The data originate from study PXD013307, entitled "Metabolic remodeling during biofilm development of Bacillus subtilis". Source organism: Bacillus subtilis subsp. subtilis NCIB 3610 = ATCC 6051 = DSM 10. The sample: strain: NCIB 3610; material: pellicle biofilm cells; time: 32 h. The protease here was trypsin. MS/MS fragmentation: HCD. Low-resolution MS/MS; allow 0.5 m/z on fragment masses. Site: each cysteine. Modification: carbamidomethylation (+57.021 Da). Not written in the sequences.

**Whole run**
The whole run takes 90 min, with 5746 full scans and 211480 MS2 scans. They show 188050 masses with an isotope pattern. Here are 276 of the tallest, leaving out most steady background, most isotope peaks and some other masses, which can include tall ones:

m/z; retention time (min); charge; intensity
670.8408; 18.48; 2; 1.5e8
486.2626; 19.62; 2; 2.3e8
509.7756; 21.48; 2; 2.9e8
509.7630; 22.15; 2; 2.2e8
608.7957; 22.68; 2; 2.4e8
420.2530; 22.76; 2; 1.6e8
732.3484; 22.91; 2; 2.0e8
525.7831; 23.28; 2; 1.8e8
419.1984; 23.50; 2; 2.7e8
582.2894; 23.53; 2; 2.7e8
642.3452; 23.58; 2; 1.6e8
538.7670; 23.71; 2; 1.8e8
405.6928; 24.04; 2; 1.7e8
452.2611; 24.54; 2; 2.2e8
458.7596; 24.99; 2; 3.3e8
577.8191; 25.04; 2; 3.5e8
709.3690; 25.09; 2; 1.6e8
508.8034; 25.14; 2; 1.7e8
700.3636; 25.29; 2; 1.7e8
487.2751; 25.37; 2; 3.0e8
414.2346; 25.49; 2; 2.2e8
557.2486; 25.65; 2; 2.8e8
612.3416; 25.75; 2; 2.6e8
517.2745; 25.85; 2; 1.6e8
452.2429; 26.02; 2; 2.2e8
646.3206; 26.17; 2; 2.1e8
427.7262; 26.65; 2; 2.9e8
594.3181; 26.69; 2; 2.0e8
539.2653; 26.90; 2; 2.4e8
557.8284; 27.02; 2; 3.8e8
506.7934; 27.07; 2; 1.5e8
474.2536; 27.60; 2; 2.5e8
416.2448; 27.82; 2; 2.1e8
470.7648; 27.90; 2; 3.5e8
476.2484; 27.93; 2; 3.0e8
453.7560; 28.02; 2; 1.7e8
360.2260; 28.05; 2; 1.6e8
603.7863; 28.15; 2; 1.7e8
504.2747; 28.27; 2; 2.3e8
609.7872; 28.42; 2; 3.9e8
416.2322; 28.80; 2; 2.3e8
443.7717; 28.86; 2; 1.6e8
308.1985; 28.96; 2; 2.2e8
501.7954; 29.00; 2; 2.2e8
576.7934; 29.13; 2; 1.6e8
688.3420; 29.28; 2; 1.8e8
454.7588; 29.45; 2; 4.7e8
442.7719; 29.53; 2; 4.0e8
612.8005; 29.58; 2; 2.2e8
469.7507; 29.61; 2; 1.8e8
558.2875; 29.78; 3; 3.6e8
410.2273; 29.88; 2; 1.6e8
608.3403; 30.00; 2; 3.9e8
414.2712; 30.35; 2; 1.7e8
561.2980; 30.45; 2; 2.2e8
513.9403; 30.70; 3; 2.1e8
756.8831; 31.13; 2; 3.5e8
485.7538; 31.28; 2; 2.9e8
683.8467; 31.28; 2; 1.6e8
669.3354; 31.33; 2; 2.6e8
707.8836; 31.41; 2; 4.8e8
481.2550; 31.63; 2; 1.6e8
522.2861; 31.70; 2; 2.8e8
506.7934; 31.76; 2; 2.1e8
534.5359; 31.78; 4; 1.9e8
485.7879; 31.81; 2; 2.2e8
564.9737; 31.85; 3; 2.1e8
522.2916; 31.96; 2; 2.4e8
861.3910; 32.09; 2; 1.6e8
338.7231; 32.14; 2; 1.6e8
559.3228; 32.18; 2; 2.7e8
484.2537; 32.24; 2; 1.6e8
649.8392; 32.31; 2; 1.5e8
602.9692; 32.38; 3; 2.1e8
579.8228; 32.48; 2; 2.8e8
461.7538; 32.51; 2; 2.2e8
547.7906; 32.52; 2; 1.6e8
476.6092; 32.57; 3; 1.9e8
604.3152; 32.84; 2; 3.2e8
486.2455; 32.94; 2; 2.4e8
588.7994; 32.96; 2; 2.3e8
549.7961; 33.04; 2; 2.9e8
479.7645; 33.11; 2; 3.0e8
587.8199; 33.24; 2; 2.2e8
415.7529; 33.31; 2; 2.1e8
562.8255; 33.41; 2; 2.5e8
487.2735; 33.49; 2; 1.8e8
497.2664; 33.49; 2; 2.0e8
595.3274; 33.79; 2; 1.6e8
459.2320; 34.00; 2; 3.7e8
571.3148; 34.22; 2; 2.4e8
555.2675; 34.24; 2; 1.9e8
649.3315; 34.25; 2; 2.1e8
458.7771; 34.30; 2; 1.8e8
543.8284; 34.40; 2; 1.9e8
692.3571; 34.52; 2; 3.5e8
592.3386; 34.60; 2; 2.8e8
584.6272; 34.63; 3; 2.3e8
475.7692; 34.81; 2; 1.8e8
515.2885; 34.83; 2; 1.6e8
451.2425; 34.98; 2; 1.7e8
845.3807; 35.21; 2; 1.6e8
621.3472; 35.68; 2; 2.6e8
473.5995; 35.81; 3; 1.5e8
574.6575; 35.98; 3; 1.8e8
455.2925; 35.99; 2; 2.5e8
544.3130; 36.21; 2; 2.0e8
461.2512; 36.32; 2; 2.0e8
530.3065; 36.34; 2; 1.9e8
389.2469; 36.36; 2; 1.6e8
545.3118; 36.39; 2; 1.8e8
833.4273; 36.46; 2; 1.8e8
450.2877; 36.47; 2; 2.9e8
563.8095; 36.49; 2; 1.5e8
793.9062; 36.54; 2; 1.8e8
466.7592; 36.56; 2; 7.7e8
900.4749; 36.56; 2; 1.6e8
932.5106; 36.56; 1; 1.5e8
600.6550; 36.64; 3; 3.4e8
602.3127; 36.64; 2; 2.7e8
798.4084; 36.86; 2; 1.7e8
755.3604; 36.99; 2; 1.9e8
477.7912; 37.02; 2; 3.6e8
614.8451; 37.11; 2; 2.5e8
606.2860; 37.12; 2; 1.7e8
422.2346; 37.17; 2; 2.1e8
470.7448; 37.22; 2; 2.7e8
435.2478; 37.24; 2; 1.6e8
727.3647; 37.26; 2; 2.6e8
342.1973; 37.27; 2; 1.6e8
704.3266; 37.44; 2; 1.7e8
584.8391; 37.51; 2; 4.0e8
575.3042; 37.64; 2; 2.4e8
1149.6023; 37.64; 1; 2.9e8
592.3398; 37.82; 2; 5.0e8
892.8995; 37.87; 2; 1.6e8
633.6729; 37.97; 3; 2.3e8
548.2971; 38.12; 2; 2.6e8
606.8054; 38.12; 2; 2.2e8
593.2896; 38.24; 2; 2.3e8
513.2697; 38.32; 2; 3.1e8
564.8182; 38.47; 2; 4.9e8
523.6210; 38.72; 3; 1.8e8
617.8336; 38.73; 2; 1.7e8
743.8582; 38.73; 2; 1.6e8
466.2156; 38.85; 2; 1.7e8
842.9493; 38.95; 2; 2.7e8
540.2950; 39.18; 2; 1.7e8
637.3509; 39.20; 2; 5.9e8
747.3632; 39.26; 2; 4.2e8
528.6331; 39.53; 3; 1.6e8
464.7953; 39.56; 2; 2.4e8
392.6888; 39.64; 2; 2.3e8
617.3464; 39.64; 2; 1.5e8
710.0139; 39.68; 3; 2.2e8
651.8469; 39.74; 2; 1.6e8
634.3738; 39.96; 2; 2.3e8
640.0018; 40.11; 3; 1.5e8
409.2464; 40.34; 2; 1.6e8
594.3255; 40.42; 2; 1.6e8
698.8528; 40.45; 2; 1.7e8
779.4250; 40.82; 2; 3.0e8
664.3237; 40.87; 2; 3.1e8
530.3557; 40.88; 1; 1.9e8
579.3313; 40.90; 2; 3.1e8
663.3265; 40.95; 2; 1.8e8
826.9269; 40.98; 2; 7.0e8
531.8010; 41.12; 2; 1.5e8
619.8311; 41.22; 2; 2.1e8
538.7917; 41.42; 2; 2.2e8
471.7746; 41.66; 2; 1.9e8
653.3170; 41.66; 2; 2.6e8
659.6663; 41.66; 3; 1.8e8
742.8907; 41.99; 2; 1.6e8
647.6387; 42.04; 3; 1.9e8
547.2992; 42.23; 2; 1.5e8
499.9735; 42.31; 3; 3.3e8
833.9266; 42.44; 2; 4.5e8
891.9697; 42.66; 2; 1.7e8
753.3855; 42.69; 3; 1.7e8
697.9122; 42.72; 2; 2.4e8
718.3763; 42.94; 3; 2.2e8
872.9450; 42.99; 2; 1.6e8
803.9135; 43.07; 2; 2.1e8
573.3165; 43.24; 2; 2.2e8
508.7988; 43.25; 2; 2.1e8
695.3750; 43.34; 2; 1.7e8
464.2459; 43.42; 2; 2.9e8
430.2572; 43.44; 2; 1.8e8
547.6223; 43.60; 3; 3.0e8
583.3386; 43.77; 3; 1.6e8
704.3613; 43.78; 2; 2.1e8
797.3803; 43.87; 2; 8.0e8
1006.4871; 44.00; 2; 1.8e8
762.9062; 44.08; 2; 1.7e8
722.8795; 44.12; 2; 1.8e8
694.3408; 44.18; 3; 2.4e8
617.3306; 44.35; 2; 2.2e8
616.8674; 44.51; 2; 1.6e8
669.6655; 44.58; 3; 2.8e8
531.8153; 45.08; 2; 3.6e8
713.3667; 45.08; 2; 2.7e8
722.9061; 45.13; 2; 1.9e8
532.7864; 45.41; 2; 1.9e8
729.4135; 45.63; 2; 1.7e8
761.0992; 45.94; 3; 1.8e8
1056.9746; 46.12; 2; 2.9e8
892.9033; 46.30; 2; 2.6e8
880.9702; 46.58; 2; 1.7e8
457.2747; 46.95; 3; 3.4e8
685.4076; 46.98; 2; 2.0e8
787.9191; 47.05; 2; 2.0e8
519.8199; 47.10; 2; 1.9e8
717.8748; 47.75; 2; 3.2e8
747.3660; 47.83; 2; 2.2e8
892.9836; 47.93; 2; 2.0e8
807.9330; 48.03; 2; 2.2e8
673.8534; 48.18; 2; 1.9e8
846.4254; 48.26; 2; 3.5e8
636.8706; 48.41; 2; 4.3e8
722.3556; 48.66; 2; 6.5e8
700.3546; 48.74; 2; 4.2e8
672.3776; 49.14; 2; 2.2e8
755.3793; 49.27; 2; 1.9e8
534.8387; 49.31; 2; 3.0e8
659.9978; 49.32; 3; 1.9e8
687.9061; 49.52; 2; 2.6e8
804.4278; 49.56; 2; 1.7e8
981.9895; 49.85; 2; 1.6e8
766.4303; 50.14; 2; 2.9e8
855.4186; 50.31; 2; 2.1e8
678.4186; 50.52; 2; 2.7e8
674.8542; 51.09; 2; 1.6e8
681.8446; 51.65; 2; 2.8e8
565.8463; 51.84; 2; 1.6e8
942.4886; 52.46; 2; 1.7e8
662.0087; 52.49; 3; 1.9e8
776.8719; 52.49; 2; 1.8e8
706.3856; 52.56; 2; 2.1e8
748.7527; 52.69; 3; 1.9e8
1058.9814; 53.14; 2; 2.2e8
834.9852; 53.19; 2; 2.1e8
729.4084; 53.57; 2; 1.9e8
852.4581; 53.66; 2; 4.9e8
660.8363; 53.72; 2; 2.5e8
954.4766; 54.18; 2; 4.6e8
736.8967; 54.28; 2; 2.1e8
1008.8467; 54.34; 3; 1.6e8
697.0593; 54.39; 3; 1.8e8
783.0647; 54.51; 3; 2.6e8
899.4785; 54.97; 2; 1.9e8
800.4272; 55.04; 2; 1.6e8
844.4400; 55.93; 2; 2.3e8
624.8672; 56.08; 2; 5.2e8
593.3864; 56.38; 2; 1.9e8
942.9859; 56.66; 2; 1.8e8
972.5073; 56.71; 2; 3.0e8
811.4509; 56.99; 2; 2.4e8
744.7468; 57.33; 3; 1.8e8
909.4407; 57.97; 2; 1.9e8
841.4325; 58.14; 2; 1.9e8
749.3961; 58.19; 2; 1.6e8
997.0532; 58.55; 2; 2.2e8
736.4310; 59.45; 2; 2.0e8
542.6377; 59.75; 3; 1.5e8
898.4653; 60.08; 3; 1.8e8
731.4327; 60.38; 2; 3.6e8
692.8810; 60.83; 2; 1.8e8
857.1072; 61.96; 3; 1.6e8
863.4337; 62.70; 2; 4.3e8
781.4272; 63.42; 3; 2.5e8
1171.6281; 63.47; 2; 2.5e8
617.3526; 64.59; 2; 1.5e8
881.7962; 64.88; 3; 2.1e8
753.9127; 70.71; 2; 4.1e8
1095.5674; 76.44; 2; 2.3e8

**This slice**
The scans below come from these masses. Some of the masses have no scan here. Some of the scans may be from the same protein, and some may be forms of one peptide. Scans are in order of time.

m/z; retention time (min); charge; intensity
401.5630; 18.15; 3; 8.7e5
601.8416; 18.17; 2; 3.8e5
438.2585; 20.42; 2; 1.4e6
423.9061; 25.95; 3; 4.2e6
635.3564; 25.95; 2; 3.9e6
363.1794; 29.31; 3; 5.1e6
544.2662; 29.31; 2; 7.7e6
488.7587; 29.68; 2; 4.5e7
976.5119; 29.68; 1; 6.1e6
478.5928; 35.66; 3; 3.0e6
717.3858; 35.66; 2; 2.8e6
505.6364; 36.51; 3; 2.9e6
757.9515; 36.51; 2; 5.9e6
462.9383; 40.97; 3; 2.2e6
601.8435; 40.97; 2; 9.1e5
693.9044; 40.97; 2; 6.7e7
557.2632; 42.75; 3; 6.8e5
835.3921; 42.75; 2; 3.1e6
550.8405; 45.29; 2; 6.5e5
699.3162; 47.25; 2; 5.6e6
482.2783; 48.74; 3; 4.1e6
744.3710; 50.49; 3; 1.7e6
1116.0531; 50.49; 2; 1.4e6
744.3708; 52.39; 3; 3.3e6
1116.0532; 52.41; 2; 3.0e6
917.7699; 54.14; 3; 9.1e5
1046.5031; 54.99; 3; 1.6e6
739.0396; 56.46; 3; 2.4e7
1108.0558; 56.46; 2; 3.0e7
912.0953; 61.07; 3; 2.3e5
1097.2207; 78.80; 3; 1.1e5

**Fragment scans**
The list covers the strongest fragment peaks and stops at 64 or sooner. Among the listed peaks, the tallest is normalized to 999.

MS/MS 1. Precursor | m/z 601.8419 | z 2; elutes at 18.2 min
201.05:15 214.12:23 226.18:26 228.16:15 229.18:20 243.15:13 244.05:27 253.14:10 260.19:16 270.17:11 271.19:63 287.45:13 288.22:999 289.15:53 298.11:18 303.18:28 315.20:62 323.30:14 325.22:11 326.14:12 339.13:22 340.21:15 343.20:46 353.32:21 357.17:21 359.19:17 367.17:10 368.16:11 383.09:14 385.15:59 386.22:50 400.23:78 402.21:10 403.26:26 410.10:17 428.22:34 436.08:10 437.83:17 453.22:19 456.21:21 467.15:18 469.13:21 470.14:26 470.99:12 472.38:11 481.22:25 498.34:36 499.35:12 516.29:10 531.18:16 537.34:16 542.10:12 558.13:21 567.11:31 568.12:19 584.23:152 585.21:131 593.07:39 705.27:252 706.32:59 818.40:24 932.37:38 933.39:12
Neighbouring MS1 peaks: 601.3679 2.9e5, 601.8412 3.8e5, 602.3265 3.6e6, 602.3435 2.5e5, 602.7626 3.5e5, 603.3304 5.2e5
Fragment annotation:
- 271.19: b3
- 303.18: y2
- 353.32: y6^2
- 357.17: a4
- 385.15: b4
- 400.23: y3
- 481.22: b5-NH3
- 498.34: b5
- 499.35: b5+i
- 705.27: y6
- 706.32: y6+i
- 818.40: y7
- 932.37: y8
- 933.39: y8+i
Top hit: GNVNIPAHPKR (confidence 99%)
Source protein: Iron(3+)-hydroxamate-binding protein YxeB (yxeB, P54941)

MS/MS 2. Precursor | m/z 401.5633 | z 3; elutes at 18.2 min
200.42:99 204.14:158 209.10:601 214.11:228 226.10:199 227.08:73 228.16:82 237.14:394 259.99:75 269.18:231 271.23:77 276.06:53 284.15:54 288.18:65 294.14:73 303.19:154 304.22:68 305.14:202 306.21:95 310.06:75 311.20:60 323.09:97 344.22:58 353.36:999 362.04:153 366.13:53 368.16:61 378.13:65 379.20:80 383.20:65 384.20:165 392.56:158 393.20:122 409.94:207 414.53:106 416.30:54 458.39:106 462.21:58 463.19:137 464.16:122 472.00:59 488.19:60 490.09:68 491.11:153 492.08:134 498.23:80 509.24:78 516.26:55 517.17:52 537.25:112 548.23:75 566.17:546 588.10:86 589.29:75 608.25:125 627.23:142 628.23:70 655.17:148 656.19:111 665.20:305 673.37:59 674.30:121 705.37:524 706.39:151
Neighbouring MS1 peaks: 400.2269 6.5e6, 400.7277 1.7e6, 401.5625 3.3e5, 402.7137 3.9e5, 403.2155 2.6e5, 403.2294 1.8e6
The same neutral mass as scan 1, in a different charge state and at about the same time. The peaks in common include scan 1's b3, b5, y2, y6 and y6^2.
Fragment annotation:
- 269.18: y4^2
- 271.23: b3
- 303.19: y2
- 305.14: y5^2
- 353.36: y6^2
- 368.16: b4-NH3
- 409.94: y7^2
- 498.23: b5
- 516.26: y9^2
- 537.25: y4
- 608.25: y5
- 705.37: y6
- 706.39: y6+i
Top hit: GNVNIPAHPKR (confidence 99%)
Source protein: Iron(3+)-hydroxamate-binding protein YxeB (yxeB, P54941)

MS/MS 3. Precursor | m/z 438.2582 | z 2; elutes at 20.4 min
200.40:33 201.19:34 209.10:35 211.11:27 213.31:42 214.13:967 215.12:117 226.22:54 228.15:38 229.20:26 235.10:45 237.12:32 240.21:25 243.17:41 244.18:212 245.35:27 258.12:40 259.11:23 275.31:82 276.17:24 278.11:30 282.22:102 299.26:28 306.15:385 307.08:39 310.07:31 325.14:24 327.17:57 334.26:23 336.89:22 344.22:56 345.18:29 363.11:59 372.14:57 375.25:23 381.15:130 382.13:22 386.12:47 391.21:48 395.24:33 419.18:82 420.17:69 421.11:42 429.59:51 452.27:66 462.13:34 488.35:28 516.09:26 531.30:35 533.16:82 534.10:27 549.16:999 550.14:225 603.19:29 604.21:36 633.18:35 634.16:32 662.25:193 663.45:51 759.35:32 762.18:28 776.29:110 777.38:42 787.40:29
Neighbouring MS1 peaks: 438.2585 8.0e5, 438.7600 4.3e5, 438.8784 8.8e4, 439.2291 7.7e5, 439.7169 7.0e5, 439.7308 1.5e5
Fragment annotation:
- 214.13: b2
- 244.18: y2
- 275.31: y5^2
- 310.07: b3-NH3
- 327.17: b3
- 381.15: y3
- 382.13: y3+i
- 452.27: y4
- 549.16: y5
- 550.14: y5+i
- 662.25: y6
- 776.29: y7
- 777.38: y7+i
Top hit: VNIPAHPK (confidence 99%)
Source protein: Iron(3+)-hydroxamate-binding protein YxeB (yxeB, P54941)

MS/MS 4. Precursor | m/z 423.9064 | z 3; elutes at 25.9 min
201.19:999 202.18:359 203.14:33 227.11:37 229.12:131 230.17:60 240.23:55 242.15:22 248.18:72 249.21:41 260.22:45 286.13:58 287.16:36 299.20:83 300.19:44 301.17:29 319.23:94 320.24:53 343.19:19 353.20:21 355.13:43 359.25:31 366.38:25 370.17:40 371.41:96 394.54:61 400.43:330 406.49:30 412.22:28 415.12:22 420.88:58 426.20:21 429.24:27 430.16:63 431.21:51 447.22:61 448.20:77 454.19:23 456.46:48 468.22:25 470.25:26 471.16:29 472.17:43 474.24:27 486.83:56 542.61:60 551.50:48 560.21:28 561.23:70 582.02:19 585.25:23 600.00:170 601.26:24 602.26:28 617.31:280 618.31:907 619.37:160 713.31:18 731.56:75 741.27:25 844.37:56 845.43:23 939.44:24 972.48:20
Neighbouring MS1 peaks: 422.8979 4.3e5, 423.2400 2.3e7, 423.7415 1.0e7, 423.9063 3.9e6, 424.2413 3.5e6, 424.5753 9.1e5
Fragment annotation:
- 260.22: y2
- 319.23: y8-H2O^3 or y8-NH3^3
- 359.25: y3
- 366.38: y6^2
- 400.43: y10^3
- 426.20: b4
- 474.24: y4
- 486.83: y8^2
- 551.50: y9^2
- 600.00: y10^2
- 602.26: y5
- 844.37: y7
- 845.43: y7+i
- 972.48: y8
Top hit: APEKIEQDVIK (confidence 90%)
Source protein: Iron(3+)-hydroxamate-binding protein YxeB (yxeB, P54941)

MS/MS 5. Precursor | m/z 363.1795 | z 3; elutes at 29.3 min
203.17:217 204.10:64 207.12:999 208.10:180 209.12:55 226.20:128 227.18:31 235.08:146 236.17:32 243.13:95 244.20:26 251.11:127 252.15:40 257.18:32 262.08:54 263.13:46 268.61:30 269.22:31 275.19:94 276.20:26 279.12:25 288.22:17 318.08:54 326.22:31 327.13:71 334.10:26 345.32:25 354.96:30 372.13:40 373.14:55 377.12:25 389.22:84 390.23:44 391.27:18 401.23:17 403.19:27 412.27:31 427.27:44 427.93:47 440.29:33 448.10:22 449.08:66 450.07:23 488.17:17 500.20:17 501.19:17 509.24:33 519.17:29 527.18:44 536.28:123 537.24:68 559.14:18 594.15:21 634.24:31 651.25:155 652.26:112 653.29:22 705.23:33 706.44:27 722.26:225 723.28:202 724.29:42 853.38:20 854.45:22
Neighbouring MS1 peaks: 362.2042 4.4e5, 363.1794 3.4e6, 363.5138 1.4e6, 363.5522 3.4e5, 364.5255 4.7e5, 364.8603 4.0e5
Fragment annotation:
- 207.12: a2
- 235.08: b2
- 257.18: y2-H2O
- 268.61: y4^2
- 275.19: y2
- 326.22: y5^2
- 389.22: y3
- 427.27: y7^2
- 536.28: y4
- 651.25: y5
- 722.26: y6
- 853.38: y7
Top hit: SFMADFNKK (confidence 99%)
Source protein: Iron(3+)-hydroxamate-binding protein YxeB (yxeB, P54941)

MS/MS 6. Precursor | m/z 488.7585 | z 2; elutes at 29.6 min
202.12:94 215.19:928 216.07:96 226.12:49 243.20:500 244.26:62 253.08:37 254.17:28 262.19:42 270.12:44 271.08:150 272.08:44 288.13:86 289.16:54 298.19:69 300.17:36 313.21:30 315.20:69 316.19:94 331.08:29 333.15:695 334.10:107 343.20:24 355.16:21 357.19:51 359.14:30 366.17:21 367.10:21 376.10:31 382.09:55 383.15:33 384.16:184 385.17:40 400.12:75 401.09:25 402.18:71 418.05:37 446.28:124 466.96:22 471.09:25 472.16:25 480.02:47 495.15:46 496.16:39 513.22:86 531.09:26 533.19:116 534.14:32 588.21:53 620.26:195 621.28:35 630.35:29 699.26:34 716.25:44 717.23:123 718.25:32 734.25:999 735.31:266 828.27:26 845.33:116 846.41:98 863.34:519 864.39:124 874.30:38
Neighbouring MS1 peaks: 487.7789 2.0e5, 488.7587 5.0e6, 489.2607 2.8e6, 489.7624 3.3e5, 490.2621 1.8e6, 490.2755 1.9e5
Fragment annotation:
- 215.19: a2
- 243.20: b2
- 315.20: y2-H2O
- 316.19: y2-NH3
- 333.15: y2
- 357.19: b3
- 446.28: y3
- 513.22: b5-H2O
- 531.09: b5
- 533.19: y4
- 534.14: y4+i
- 620.26: y5
- 621.28: y5+i
- 716.25: y6-H2O
- 717.23: y6-NH3
- 718.25: y6-NH3+i
- 734.25: y6
- 735.31: y6+i
- 845.33: y7-H2O
- 863.34: y7
- 864.39: y7+i
Top hit: LENSSIWK (confidence 99%)
Source protein: Iron(3+)-hydroxamate-binding protein YxeB (yxeB, P54941)

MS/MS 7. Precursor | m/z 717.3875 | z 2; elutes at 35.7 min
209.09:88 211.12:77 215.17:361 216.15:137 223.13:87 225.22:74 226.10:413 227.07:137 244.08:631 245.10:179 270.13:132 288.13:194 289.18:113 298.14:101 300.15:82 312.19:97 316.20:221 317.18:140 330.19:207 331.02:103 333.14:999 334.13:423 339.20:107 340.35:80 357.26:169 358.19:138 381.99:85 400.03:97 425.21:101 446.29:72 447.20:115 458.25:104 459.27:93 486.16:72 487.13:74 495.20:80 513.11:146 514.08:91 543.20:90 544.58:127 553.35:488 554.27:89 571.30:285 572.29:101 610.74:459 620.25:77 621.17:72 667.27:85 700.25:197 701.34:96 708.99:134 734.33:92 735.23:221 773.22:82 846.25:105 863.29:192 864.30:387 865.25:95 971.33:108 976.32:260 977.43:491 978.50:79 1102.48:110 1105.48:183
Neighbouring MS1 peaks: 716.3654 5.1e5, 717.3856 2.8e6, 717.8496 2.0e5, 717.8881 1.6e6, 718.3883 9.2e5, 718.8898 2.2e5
Relative to scan 6, the neutral mass is about 457.26 Da heavier. Recurring here: that scan's y2, y3, y5, y6 and y7. Shifted by that mass: that scan's b2 to 700.25 (b6 here).
Fragment annotation:
- 215.17: b2
- 312.19: b3-H2O
- 316.20: y2-NH3
- 330.19: b3
- 333.14: y2
- 446.29: y3
- 458.25: b4
- 571.30: b5
- 572.29: b5+i
- 610.74: y10^2
- 620.25: y5
- 700.25: b6
- 701.34: b6+i
- 734.33: y6
- 863.29: y7
- 971.33: b9-NH3
- 976.32: y8
Top hit: TLDKLENSSIWK (confidence 99%)
Source protein: Iron(3+)-hydroxamate-binding protein YxeB (yxeB, P54941)

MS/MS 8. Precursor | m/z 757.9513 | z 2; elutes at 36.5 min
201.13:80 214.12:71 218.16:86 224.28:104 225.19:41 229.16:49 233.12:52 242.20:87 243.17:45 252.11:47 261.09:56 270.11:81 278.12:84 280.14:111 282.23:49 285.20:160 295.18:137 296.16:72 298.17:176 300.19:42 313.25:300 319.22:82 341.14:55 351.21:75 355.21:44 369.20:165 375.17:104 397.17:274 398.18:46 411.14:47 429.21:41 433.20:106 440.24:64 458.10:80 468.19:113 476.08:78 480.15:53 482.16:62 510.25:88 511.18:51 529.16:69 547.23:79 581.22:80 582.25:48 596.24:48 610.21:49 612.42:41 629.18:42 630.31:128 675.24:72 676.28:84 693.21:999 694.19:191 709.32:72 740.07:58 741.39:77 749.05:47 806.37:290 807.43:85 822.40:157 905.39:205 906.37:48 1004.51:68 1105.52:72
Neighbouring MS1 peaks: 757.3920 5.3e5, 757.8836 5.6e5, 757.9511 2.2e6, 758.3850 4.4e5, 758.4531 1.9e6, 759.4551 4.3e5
Fragment annotation:
- 201.13: y2-NH3
- 214.12: a2
- 218.16: y2
- 224.28: b2-H2O
- 242.20: b2
- 285.20: a3
- 295.18: b3-H2O
- 313.25: b3
- 319.22: y3
- 433.20: y4
- 596.24: y5
- 610.21: b6
- 675.24: y6-H2O
- 676.28: y6-NH3
- 693.21: y6
- 694.19: y6+i
- 709.32: b7
- 749.05: parent-H2O^2
- 806.37: y7
- 807.43: y7+i
- 822.40: b8
- 905.39: y8
- 906.37: y8+i
- 1004.51: y9
- 1105.52: y10
Top hit: KIAPTVVIPYNTAK (confidence 99%)
Source protein: Iron(3+)-hydroxamate-binding protein YxeB (yxeB, P54941)

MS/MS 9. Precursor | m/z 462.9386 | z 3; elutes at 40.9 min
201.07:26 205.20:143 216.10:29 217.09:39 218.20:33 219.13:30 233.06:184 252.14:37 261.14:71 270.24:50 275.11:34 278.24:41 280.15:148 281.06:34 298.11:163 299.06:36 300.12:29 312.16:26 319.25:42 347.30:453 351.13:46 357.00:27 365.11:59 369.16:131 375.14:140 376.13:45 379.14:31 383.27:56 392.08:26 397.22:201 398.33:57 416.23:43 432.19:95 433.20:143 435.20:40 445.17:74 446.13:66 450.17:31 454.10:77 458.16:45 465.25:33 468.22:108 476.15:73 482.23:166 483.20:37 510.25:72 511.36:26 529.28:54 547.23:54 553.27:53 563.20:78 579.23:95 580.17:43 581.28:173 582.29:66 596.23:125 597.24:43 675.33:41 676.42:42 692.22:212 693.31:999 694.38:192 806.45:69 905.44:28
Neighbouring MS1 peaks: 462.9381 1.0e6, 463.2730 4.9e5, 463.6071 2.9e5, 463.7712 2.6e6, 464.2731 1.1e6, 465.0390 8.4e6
Relative to scan 8, this peptide measures about 128.09 Da lighter. The peaks in common include that scan's y3, y4, y5, y6, y7 and y8. Moved by the same mass: scan 8's b6 to 482.23 (b5 here), b7 to 581.28 (b6 here).
Fragment annotation:
- 201.07: y2-NH3
- 319.25: y3
- 347.30: y6^2
- 383.27: b4
- 433.20: y4
- 482.23: b5
- 483.20: b5+i
- 579.23: y5-NH3
- 580.17: y5-NH3+i
- 581.28: b6
- 582.29: b6+i
- 596.23: y5
- 597.24: y5+i
- 693.31: y6
- 806.45: y7
- 905.44: y8
Top hit: IAPTVVIPYNTAK (confidence 99%)
Source protein: Iron(3+)-hydroxamate-binding protein YxeB (yxeB, P54941)

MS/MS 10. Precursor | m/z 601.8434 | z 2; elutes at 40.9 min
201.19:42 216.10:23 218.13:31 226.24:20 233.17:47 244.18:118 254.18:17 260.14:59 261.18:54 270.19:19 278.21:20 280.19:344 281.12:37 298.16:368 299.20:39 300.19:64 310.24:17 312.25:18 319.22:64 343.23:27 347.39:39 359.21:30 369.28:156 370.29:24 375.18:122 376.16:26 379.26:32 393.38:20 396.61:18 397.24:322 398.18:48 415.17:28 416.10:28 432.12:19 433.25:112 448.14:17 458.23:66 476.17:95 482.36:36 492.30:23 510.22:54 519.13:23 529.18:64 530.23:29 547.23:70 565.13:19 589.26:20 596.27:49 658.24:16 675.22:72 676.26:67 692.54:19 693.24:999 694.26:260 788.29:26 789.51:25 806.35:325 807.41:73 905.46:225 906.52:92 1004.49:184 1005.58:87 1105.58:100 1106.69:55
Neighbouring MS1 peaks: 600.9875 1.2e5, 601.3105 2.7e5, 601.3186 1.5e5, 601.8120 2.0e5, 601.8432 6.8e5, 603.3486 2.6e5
Relative to scan 9, the neutral mass is about 184.12 Da lighter. The two peak together, so the shorter may have broken off the longer in the ion source. Shared peaks include that scan's y3, y4, y5, y6, y7 and y8. Shifted by that mass: that scan's b5 to 298.16 (b3 here), b6 to 397.24 (b4 here).
Fragment annotation:
- 218.13: y2
- 270.19: a3
- 280.19: b3-H2O
- 298.16: b3
- 319.22: y3
- 369.28: a4
- 379.26: b4-H2O
- 397.24: b4
- 398.18: b4+i
- 415.17: y4-H2O
- 416.10: y4-NH3
- 433.25: y4
- 482.36: a5
- 492.30: b5-H2O
- 510.22: b5
- 596.27: y5
- 675.22: y6-H2O
- 693.24: y6
- 694.26: y6+i
- 806.35: y7
- 807.41: y7+i
- 905.46: y8
- 906.52: y8+i
- 1004.49: y9
- 1005.58: y9+i
- 1105.58: y10
- 1106.69: y10+i
Top hit: PTVVIPYNTAK (confidence 99%)
Source protein: Iron(3+)-hydroxamate-binding protein YxeB (yxeB, P54941)

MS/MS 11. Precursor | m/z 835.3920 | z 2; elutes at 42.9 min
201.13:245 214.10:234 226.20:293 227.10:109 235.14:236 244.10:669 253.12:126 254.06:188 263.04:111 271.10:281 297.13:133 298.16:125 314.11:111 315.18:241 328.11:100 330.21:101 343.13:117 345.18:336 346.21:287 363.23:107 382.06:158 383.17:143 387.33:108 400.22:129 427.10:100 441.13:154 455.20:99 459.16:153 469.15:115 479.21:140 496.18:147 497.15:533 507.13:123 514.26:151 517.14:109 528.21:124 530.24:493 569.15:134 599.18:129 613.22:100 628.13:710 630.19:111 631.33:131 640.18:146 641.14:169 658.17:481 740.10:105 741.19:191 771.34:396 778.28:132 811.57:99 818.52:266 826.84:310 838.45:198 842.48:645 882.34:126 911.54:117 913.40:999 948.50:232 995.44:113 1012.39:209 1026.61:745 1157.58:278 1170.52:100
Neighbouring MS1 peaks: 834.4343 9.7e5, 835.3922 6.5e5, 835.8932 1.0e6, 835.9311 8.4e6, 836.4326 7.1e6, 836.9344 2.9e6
Fragment annotation:
- 201.13: y2-NH3
- 214.10: b2
- 315.18: a3
- 328.11: y4-H2O
- 343.13: b3
- 441.13: b4-NH3
- 459.16: y5
- 613.22: y7-H2O
- 630.19: a6
- 631.33: y7
- 640.18: b6-H2O
- 641.14: b6-NH3
- 658.17: b6
- 778.28: y8
- 995.44: y10-NH3
- 1012.39: y10
Top hit: NVEDTVSM(+15.99)FGDIAGAK (confidence 90%)
Source protein: Iron(3+)-hydroxamate-binding protein YxeB (yxeB, P54941)

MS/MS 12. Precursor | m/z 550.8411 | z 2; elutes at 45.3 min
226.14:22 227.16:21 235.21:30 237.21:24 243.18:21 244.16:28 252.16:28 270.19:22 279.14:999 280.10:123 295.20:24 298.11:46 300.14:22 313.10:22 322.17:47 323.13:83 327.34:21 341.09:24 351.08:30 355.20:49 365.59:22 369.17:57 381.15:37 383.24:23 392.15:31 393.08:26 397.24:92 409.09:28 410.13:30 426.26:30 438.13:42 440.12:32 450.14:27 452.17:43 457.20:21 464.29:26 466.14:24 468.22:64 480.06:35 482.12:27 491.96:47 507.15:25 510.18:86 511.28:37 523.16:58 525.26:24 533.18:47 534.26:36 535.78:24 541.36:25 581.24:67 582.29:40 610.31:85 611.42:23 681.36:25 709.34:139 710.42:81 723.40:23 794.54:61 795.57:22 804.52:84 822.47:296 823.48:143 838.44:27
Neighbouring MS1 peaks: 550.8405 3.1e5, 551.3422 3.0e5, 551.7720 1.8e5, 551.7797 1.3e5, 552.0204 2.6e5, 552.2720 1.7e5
Against scan 8, this peptide measures about 414.22 Da lighter. Recurring here: that scan's b3, b6, b7 and b8. Moved by the same mass: scan 8's y6 to 279.14 (y2 here).
Fragment annotation:
- 279.14: y2
- 295.20: b3-H2O
- 313.10: b3
- 410.13: b4
- 610.31: b6
- 611.42: b6+i
- 709.34: b7
- 710.42: b7+i
- 804.52: b8-H2O
- 822.47: b8
- 823.48: b8+i
Top hit: KIAPTVVIPY (confidence 98%)
Source protein: Iron(3+)-hydroxamate-binding protein YxeB (yxeB, P54941)

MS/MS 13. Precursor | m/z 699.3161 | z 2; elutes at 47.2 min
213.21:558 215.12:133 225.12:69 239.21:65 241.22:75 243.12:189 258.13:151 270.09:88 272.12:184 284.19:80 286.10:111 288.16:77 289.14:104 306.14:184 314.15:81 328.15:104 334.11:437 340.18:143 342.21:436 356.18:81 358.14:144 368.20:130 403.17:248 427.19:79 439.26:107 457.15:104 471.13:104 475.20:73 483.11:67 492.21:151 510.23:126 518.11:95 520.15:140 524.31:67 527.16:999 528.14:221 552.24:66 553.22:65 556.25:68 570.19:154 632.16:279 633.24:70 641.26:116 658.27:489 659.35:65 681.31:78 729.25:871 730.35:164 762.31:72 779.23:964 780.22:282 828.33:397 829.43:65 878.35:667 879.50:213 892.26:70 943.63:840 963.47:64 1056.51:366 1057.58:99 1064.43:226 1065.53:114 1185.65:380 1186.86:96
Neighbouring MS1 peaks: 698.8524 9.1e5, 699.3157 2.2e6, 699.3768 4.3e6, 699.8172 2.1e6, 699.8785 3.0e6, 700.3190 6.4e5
Fragment annotation:
- 215.12: y2-NH3
- 272.12: y3-NH3
- 289.14: y3
- 306.14: a3
- 334.11: b3
- 403.17: y4
- 492.21: a4
- 518.11: y5
- 520.15: b4
- 632.16: y6
- 633.24: y6+i
- 762.31: y7-NH3
- 779.23: y7
- 780.22: y7+i
- 878.35: y8
- 879.50: y8+i
- 1064.43: y9
- 1065.53: y9+i
Top hit: GEFWVFNDNGGR (confidence 99%)
Source protein: Iron(3+)-hydroxamate-binding protein YxeB (yxeB, P54941)

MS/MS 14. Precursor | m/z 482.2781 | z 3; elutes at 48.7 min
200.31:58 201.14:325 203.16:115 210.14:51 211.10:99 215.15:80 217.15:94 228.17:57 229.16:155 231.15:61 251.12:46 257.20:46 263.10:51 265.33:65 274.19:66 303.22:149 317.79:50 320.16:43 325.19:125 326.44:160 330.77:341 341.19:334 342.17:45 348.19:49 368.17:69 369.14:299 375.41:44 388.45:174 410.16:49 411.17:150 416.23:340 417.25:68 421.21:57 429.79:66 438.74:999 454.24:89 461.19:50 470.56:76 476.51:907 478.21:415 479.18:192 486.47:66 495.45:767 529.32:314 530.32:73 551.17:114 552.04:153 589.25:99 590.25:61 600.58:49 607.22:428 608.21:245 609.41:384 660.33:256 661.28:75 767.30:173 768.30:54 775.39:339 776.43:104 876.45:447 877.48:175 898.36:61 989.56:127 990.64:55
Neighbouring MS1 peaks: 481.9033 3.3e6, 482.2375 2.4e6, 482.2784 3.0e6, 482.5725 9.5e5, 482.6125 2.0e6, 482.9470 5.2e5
Fragment annotation:
- 210.14: b2-H2O
- 211.10: b2-NH3
- 228.17: b2
- 265.33: y4^2
- 303.22: y2
- 330.77: y8^3 or y5^2
- 388.45: y6^2
- 416.23: y3
- 417.25: y3+i
- 429.79: y7-H2O^2
- 438.74: y7^2
- 476.51: parent-H2O^3
- 495.45: y8^2
- 529.32: y4
- 530.32: y4+i
- 552.04: y9^2
- 609.41: y10^2
- 660.33: y5
- 661.28: y5+i
- 767.30: b7-H2O
- 775.39: y6
- 776.43: y6+i
- 876.45: y7
- 877.48: y7+i
- 898.36: b8-H2O
- 989.56: y8
- 990.64: y8+i
Top hit: QVDIITDMLIKR (confidence 99%)
Source protein: Iron(3+)-hydroxamate-binding protein YxeB (yxeB, P54941)

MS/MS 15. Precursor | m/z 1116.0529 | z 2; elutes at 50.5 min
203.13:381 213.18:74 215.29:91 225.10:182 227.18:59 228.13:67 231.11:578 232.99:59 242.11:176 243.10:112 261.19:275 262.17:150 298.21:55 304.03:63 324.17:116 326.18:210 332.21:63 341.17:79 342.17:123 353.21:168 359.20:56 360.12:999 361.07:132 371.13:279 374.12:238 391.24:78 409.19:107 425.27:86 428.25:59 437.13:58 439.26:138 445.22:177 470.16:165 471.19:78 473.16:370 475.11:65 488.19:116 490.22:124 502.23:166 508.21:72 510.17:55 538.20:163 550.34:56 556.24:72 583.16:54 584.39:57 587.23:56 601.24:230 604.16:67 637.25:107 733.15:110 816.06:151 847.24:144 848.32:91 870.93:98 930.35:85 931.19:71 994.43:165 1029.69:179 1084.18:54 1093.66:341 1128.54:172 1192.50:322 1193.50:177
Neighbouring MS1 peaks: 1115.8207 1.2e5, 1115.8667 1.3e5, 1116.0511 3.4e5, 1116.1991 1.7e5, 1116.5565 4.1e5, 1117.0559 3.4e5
Fragment annotation:
- 203.13: a2
- 213.18: b2-H2O
- 231.11: b2
- 332.21: a3
- 342.17: b3-H2O
- 360.12: b3
- 445.22: a4
- 473.16: b4
- 475.11: y4
- 583.16: b5-H2O
- 584.39: b5-NH3
- 587.23: y5-NH3
- 601.24: b5
- 604.16: y5
- 816.06: y14^2
- 847.24: y7
- 848.32: y7+i
- 870.93: y15-H2O^2
- 994.43: y8
- 1093.66: y9
- 1192.50: y10
- 1193.50: y10+i
Top hit: VMELQPDLIVVM(+15.99)NEENVDK (confidence 99%)
Source protein: Iron(3+)-hydroxamate-binding protein YxeB (yxeB, P54941)

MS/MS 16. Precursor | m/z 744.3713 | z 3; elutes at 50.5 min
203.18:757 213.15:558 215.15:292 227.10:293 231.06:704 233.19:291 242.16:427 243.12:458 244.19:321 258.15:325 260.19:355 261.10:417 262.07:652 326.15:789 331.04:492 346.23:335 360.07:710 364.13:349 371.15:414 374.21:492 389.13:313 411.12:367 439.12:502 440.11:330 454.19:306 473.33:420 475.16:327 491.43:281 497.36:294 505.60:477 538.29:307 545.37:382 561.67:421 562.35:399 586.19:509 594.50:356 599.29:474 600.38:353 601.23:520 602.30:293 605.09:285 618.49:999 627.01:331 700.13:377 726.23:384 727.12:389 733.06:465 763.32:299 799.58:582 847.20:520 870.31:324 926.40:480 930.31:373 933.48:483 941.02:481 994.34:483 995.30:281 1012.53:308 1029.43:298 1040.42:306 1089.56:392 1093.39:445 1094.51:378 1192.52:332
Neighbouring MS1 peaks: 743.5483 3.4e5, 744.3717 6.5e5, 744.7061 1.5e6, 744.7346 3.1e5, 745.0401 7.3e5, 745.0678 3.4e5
Same neutral mass as scan 15, at another charge and at about the same time. Shared peaks include that scan's b2, b3, b5, y4, y7, y8, y9 and y10.
Fragment annotation:
- 231.06: b2
- 262.07: y2
- 360.07: b3
- 475.16: y4
- 601.23: b5
- 847.20: y7
- 926.40: b8
- 994.34: y8
- 995.30: y8+i
- 1093.39: y9
- 1094.51: y9+i
- 1192.52: y10
Top hit: VMELQPDLIVVM(+15.99)NEENVDK (confidence 99%)
Source protein: Iron(3+)-hydroxamate-binding protein YxeB (yxeB, P54941)

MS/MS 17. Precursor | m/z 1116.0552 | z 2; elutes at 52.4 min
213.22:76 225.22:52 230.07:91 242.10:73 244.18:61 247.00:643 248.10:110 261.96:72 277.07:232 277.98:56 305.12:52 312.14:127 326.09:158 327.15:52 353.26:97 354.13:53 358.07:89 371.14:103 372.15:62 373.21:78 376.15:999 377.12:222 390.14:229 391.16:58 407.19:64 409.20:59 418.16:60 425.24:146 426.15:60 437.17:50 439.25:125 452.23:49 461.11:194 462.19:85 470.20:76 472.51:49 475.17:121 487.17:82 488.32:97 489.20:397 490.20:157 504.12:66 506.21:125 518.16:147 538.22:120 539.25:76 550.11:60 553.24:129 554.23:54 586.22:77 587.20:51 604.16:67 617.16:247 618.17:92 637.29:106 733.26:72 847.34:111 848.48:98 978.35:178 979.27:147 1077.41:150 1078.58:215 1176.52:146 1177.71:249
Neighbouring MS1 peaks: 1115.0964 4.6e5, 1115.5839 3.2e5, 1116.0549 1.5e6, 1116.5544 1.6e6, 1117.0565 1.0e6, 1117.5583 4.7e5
The same neutral mass as scan 16, in a different charge state, but 2 min later. A modification may sit on another residue here, which would move the fragments between the two sites. Recurring here: that scan's y2, y4 and y7.
Fragment annotation:
- 244.18: y2-H2O
- 247.00: b2
- 261.96: y2
- 358.07: b3-H2O
- 376.15: b3
- 377.12: b3+i
- 461.11: a4
- 475.17: y4
- 489.20: b4
- 490.20: b4+i
- 586.22: y5-H2O
- 604.16: y5
- 617.16: b5
- 618.17: b5+i
- 733.26: y6
- 847.34: y7
- 978.35: y8
- 1077.41: y9
- 1176.52: y10
Top hit: VM(+15.99)ELQPDLIVVMNEENVDK (confidence 99%)
Source protein: Iron(3+)-hydroxamate-binding protein YxeB (yxeB, P54941)

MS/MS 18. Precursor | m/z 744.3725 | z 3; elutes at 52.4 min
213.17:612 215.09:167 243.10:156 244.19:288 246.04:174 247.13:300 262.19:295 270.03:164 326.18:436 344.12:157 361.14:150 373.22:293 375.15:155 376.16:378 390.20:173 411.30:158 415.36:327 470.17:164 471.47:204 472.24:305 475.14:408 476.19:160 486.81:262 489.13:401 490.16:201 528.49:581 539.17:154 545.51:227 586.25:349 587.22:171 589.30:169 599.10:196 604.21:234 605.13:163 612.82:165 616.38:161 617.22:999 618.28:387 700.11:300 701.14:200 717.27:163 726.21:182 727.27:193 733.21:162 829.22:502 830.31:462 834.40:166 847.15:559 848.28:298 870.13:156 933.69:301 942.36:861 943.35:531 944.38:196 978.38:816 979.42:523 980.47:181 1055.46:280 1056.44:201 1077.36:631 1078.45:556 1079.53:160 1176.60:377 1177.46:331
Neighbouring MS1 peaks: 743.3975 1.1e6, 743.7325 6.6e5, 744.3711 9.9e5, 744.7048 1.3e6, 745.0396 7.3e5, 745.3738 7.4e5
Same neutral mass as scan 17, in a different charge state and at about the same time. Shared peaks include scan 17's y2, y4, y5, y6, y7, y8, y9 and y10.
Fragment annotation:
- 247.13: b2
- 262.19: y2
- 344.12: y3-NH3
- 361.14: y3
- 376.16: b3
- 475.14: y4
- 476.19: y4+i
- 489.13: b4
- 528.49: b9^2
- 539.17: y9^2
- 599.10: b5-H2O
- 604.21: y5
- 617.22: b5
- 618.28: b5+i
- 733.21: y6
- 829.22: b7
- 847.15: y7
- 848.28: y7+i
- 942.36: b8
- 943.35: b8+i
- 978.38: y8
- 979.42: y8+i
- 1055.46: b9
- 1056.44: b9+i
- 1077.36: y9
- 1176.60: y10
- 1177.46: y10+i
Top hit: VM(+15.99)ELQPDLIVVMNEENVDK (confidence 99%)
Source protein: Iron(3+)-hydroxamate-binding protein YxeB (yxeB, P54941)

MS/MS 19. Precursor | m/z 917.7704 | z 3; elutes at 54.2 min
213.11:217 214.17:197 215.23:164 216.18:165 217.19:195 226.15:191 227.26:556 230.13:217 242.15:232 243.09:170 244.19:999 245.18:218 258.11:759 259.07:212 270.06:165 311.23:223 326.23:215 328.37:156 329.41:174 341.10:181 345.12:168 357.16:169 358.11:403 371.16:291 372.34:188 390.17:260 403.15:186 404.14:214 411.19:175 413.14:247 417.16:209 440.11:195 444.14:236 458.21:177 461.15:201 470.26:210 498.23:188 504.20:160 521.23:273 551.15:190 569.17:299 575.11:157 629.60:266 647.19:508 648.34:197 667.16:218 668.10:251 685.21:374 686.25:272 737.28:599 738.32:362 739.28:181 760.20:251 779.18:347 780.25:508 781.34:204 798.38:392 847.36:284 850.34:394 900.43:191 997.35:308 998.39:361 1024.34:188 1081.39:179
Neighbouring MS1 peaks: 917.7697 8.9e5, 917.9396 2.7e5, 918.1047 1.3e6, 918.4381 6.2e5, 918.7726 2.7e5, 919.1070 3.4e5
Fragment annotation:
- 242.15: b2
- 244.19: y2
- 341.10: y3-NH3
- 358.11: y3
- 440.11: b4-NH3
- 504.20: y4-NH3
- 521.23: y4
- 569.17: b5-NH3
- 685.21: b6
- 737.28: y6
- 738.32: y6+i
- 798.38: b7
- 850.34: y7
- 997.35: y8
Top hit: QLSQEVIPEYAADYM(+15.99)FITDYNPK (confidence 99%)
Source protein: Iron(3+)-hydroxamate-binding protein YxeB (yxeB, P54941)

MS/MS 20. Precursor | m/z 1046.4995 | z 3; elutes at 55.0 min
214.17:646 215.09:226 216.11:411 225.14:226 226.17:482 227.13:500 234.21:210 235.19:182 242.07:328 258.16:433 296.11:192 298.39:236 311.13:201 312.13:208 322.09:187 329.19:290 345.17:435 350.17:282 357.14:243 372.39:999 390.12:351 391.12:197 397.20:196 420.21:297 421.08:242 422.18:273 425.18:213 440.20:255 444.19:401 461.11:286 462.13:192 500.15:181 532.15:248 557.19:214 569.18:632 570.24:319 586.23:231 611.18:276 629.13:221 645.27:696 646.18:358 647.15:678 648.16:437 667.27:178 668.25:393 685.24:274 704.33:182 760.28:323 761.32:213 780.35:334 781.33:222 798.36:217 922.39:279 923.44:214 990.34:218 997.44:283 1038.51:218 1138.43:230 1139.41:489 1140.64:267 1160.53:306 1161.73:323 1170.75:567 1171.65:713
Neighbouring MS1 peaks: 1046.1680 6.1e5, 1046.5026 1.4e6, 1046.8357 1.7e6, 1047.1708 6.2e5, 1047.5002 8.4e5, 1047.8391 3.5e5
Compared with scan 19, the neutral mass is about 386.19 Da heavier. The peaks in common include scan 19's b2, b6 and b7.
Fragment annotation:
- 214.17: a2
- 225.14: b2-NH3
- 234.21: y2
- 242.07: b2
- 311.13: b3-H2O
- 312.13: b3-NH3
- 329.19: b3
- 420.21: y4
- 440.20: b4-NH3
- 569.18: b5-NH3
- 570.24: b5-NH3+i
- 586.23: b5
- 645.27: y6
- 646.18: y6+i
- 667.27: b6-H2O
- 668.25: b6-NH3
- 685.24: b6
- 760.28: y7
- 780.35: b7-H2O
- 798.36: b7
- 1038.51: y9
- 1139.41: y10
- 1170.75: y20^2
Top hit: QLSQEVIPEYAADYMFITDYN(+0.98)PKGESK (confidence 85%)
Source protein: Iron(3+)-hydroxamate-binding protein YxeB (yxeB, P54941)

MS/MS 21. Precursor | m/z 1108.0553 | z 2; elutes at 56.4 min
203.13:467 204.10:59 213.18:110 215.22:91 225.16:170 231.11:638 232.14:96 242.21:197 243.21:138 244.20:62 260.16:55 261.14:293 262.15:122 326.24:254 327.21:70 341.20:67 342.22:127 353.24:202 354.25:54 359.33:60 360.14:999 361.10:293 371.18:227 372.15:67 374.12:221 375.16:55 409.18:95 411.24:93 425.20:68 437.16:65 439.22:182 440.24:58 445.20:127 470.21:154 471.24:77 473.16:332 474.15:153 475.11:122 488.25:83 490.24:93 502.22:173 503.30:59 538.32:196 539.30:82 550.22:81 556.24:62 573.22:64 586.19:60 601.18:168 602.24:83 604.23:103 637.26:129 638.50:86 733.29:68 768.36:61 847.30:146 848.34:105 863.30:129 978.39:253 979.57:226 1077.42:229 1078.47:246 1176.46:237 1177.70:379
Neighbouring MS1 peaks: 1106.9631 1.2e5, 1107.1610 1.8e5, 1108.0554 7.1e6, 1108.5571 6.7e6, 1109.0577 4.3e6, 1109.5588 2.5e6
Against scan 15, this peptide measures about 16.00 Da lighter. The peaks in common include scan 15's b2, b3, b4, b5, y5 and y7. Shifted by that mass: scan 15's y8 to 978.39, y9 to 1077.42, y10 to 1176.46.
Fragment annotation:
- 203.13: a2
- 231.11: b2
- 360.14: b3
- 361.10: y3
- 445.20: a4
- 473.16: b4
- 573.22: a5
- 586.19: y5-H2O
- 601.18: b5
- 602.24: b5+i
- 604.23: y5
- 733.29: y6
- 847.30: y7
- 978.39: y8
- 1077.42: y9
- 1176.46: y10
Top hit: VMELQPDLIVVMNEENVDK (confidence 99%)
Source protein: Iron(3+)-hydroxamate-binding protein YxeB (yxeB, P54941)

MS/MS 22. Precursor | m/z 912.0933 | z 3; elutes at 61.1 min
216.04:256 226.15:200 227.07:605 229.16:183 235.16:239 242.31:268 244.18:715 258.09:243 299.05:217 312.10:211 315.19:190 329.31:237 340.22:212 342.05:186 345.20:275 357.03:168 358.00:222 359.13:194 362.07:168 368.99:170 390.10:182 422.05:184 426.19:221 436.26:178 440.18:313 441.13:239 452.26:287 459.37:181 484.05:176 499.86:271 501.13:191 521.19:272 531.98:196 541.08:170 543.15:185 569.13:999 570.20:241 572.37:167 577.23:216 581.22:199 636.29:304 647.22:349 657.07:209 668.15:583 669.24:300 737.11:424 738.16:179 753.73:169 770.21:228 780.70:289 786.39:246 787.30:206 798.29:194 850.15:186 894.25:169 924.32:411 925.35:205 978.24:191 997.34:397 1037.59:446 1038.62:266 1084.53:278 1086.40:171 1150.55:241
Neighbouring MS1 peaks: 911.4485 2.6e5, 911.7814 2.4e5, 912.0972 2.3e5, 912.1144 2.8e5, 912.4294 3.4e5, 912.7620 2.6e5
Against scan 19, this peptide measures about 17.03 Da lighter. Shared peaks include scan 19's y2, y3, y4, y6, y7 and y8. Moved by the same mass: scan 19's b6 to 668.15.
Fragment annotation:
- 226.15: y2-H2O
- 227.07: y2-NH3
- 244.18: y2
- 312.10: b3
- 358.00: y3
- 422.05: b4-H2O
- 440.18: b4
- 521.19: y4
- 569.13: b5
- 570.20: b5+i
- 636.29: y5
- 657.07: b12^2
- 668.15: b6
- 669.24: b6+i
- 737.11: y6
- 738.16: y6+i
- 850.15: y7
- 997.34: y8
Top hit: (-17.03)-QLSQEVIPEYAADYM(+15.99)FITDYNPK (confidence 99%)
Source protein: Iron(3+)-hydroxamate-binding protein YxeB (yxeB, P54941)

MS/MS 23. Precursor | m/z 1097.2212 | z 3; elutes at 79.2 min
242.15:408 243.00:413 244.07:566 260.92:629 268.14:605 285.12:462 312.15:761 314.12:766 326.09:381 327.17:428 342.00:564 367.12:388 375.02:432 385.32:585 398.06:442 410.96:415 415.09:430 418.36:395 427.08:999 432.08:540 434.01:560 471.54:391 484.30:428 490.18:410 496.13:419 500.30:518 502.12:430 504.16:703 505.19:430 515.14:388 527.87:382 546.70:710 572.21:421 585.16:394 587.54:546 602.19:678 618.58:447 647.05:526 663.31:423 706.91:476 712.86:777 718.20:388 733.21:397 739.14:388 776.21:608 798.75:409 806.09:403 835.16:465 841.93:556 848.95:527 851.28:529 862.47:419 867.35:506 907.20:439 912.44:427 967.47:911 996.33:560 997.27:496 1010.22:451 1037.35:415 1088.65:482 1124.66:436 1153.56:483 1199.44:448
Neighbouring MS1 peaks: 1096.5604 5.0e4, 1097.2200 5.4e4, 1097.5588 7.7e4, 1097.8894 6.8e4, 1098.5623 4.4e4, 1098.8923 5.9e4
Fragment annotation:
- 242.15: y2-H2O
- 314.12: b3
- 504.16: y4
- 733.21: y6
- 867.35: b8
- 967.47: y8
- 996.33: b9
- 1153.56: y9
Top hit: IVTDFYAGELLSVGANVVGSGSWSFDNPFLK (confidence 90%)
Source protein: Iron(3+)-hydroxamate-binding protein YxeB (yxeB, P54941)

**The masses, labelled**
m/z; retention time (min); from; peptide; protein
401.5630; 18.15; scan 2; GNVNIPAHPKR; yxeB
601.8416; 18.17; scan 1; GNVNIPAHPKR; yxeB
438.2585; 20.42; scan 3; VNIPAHPK; yxeB
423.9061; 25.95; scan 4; APEKIEQDVIK; yxeB
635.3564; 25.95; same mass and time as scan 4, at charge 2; APEKIEQDVIK; yxeB
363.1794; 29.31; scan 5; SFMADFNKK; yxeB
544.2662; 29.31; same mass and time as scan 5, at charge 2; SFMADFNKK; yxeB
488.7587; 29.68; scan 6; LENSSIWK; yxeB
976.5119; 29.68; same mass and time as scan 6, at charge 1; LENSSIWK; yxeB
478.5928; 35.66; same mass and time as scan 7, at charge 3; TLDKLENSSIWK; yxeB
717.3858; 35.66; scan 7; TLDKLENSSIWK; yxeB
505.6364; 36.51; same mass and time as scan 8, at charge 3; KIAPTVVIPYNTAK; yxeB
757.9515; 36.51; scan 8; KIAPTVVIPYNTAK; yxeB
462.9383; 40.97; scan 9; IAPTVVIPYNTAK; yxeB
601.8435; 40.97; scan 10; PTVVIPYNTAK; yxeB
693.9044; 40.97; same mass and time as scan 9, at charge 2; IAPTVVIPYNTAK; yxeB
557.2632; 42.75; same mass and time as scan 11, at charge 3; NVEDTVSM(+15.99)FGDIAGAK; yxeB
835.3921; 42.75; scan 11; NVEDTVSM(+15.99)FGDIAGAK; yxeB
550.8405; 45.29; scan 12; KIAPTVVIPY; yxeB
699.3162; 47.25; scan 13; GEFWVFNDNGGR; yxeB
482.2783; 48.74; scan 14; QVDIITDMLIKR; yxeB
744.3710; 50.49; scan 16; VMELQPDLIVVM(+15.99)NEENVDK; yxeB
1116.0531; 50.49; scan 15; VMELQPDLIVVM(+15.99)NEENVDK; yxeB
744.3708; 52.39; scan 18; VM(+15.99)ELQPDLIVVMNEENVDK; yxeB
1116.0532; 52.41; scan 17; VM(+15.99)ELQPDLIVVMNEENVDK; yxeB
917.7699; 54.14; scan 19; QLSQEVIPEYAADYM(+15.99)FITDYNPK; yxeB
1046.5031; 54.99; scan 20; QLSQEVIPEYAADYMFITDYN(+0.98)PKGESK; yxeB
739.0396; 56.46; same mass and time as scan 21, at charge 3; VMELQPDLIVVMNEENVDK; yxeB
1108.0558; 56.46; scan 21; VMELQPDLIVVMNEENVDK; yxeB
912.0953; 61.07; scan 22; (-17.03)-QLSQEVIPEYAADYM(+15.99)FITDYNPK; yxeB
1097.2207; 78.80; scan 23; IVTDFYAGELLSVGANVVGSGSWSFDNPFLK; yxeB

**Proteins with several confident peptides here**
- Scans 1, 2, 3, 4, 5, 6, 7, 8, 9, 10, 11, 12, 13, 14, 15, 16, 17, 18, 19, 20, 21, 22 and 23: 17 peptides of Iron(3+)-hydroxamate-binding protein YxeB (yxeB, P54941). These scans cover residues 48-89, 107-125, 128-157, 162-170, 197-208, 221-231, 237-275 and 304-315 of its 321 residues.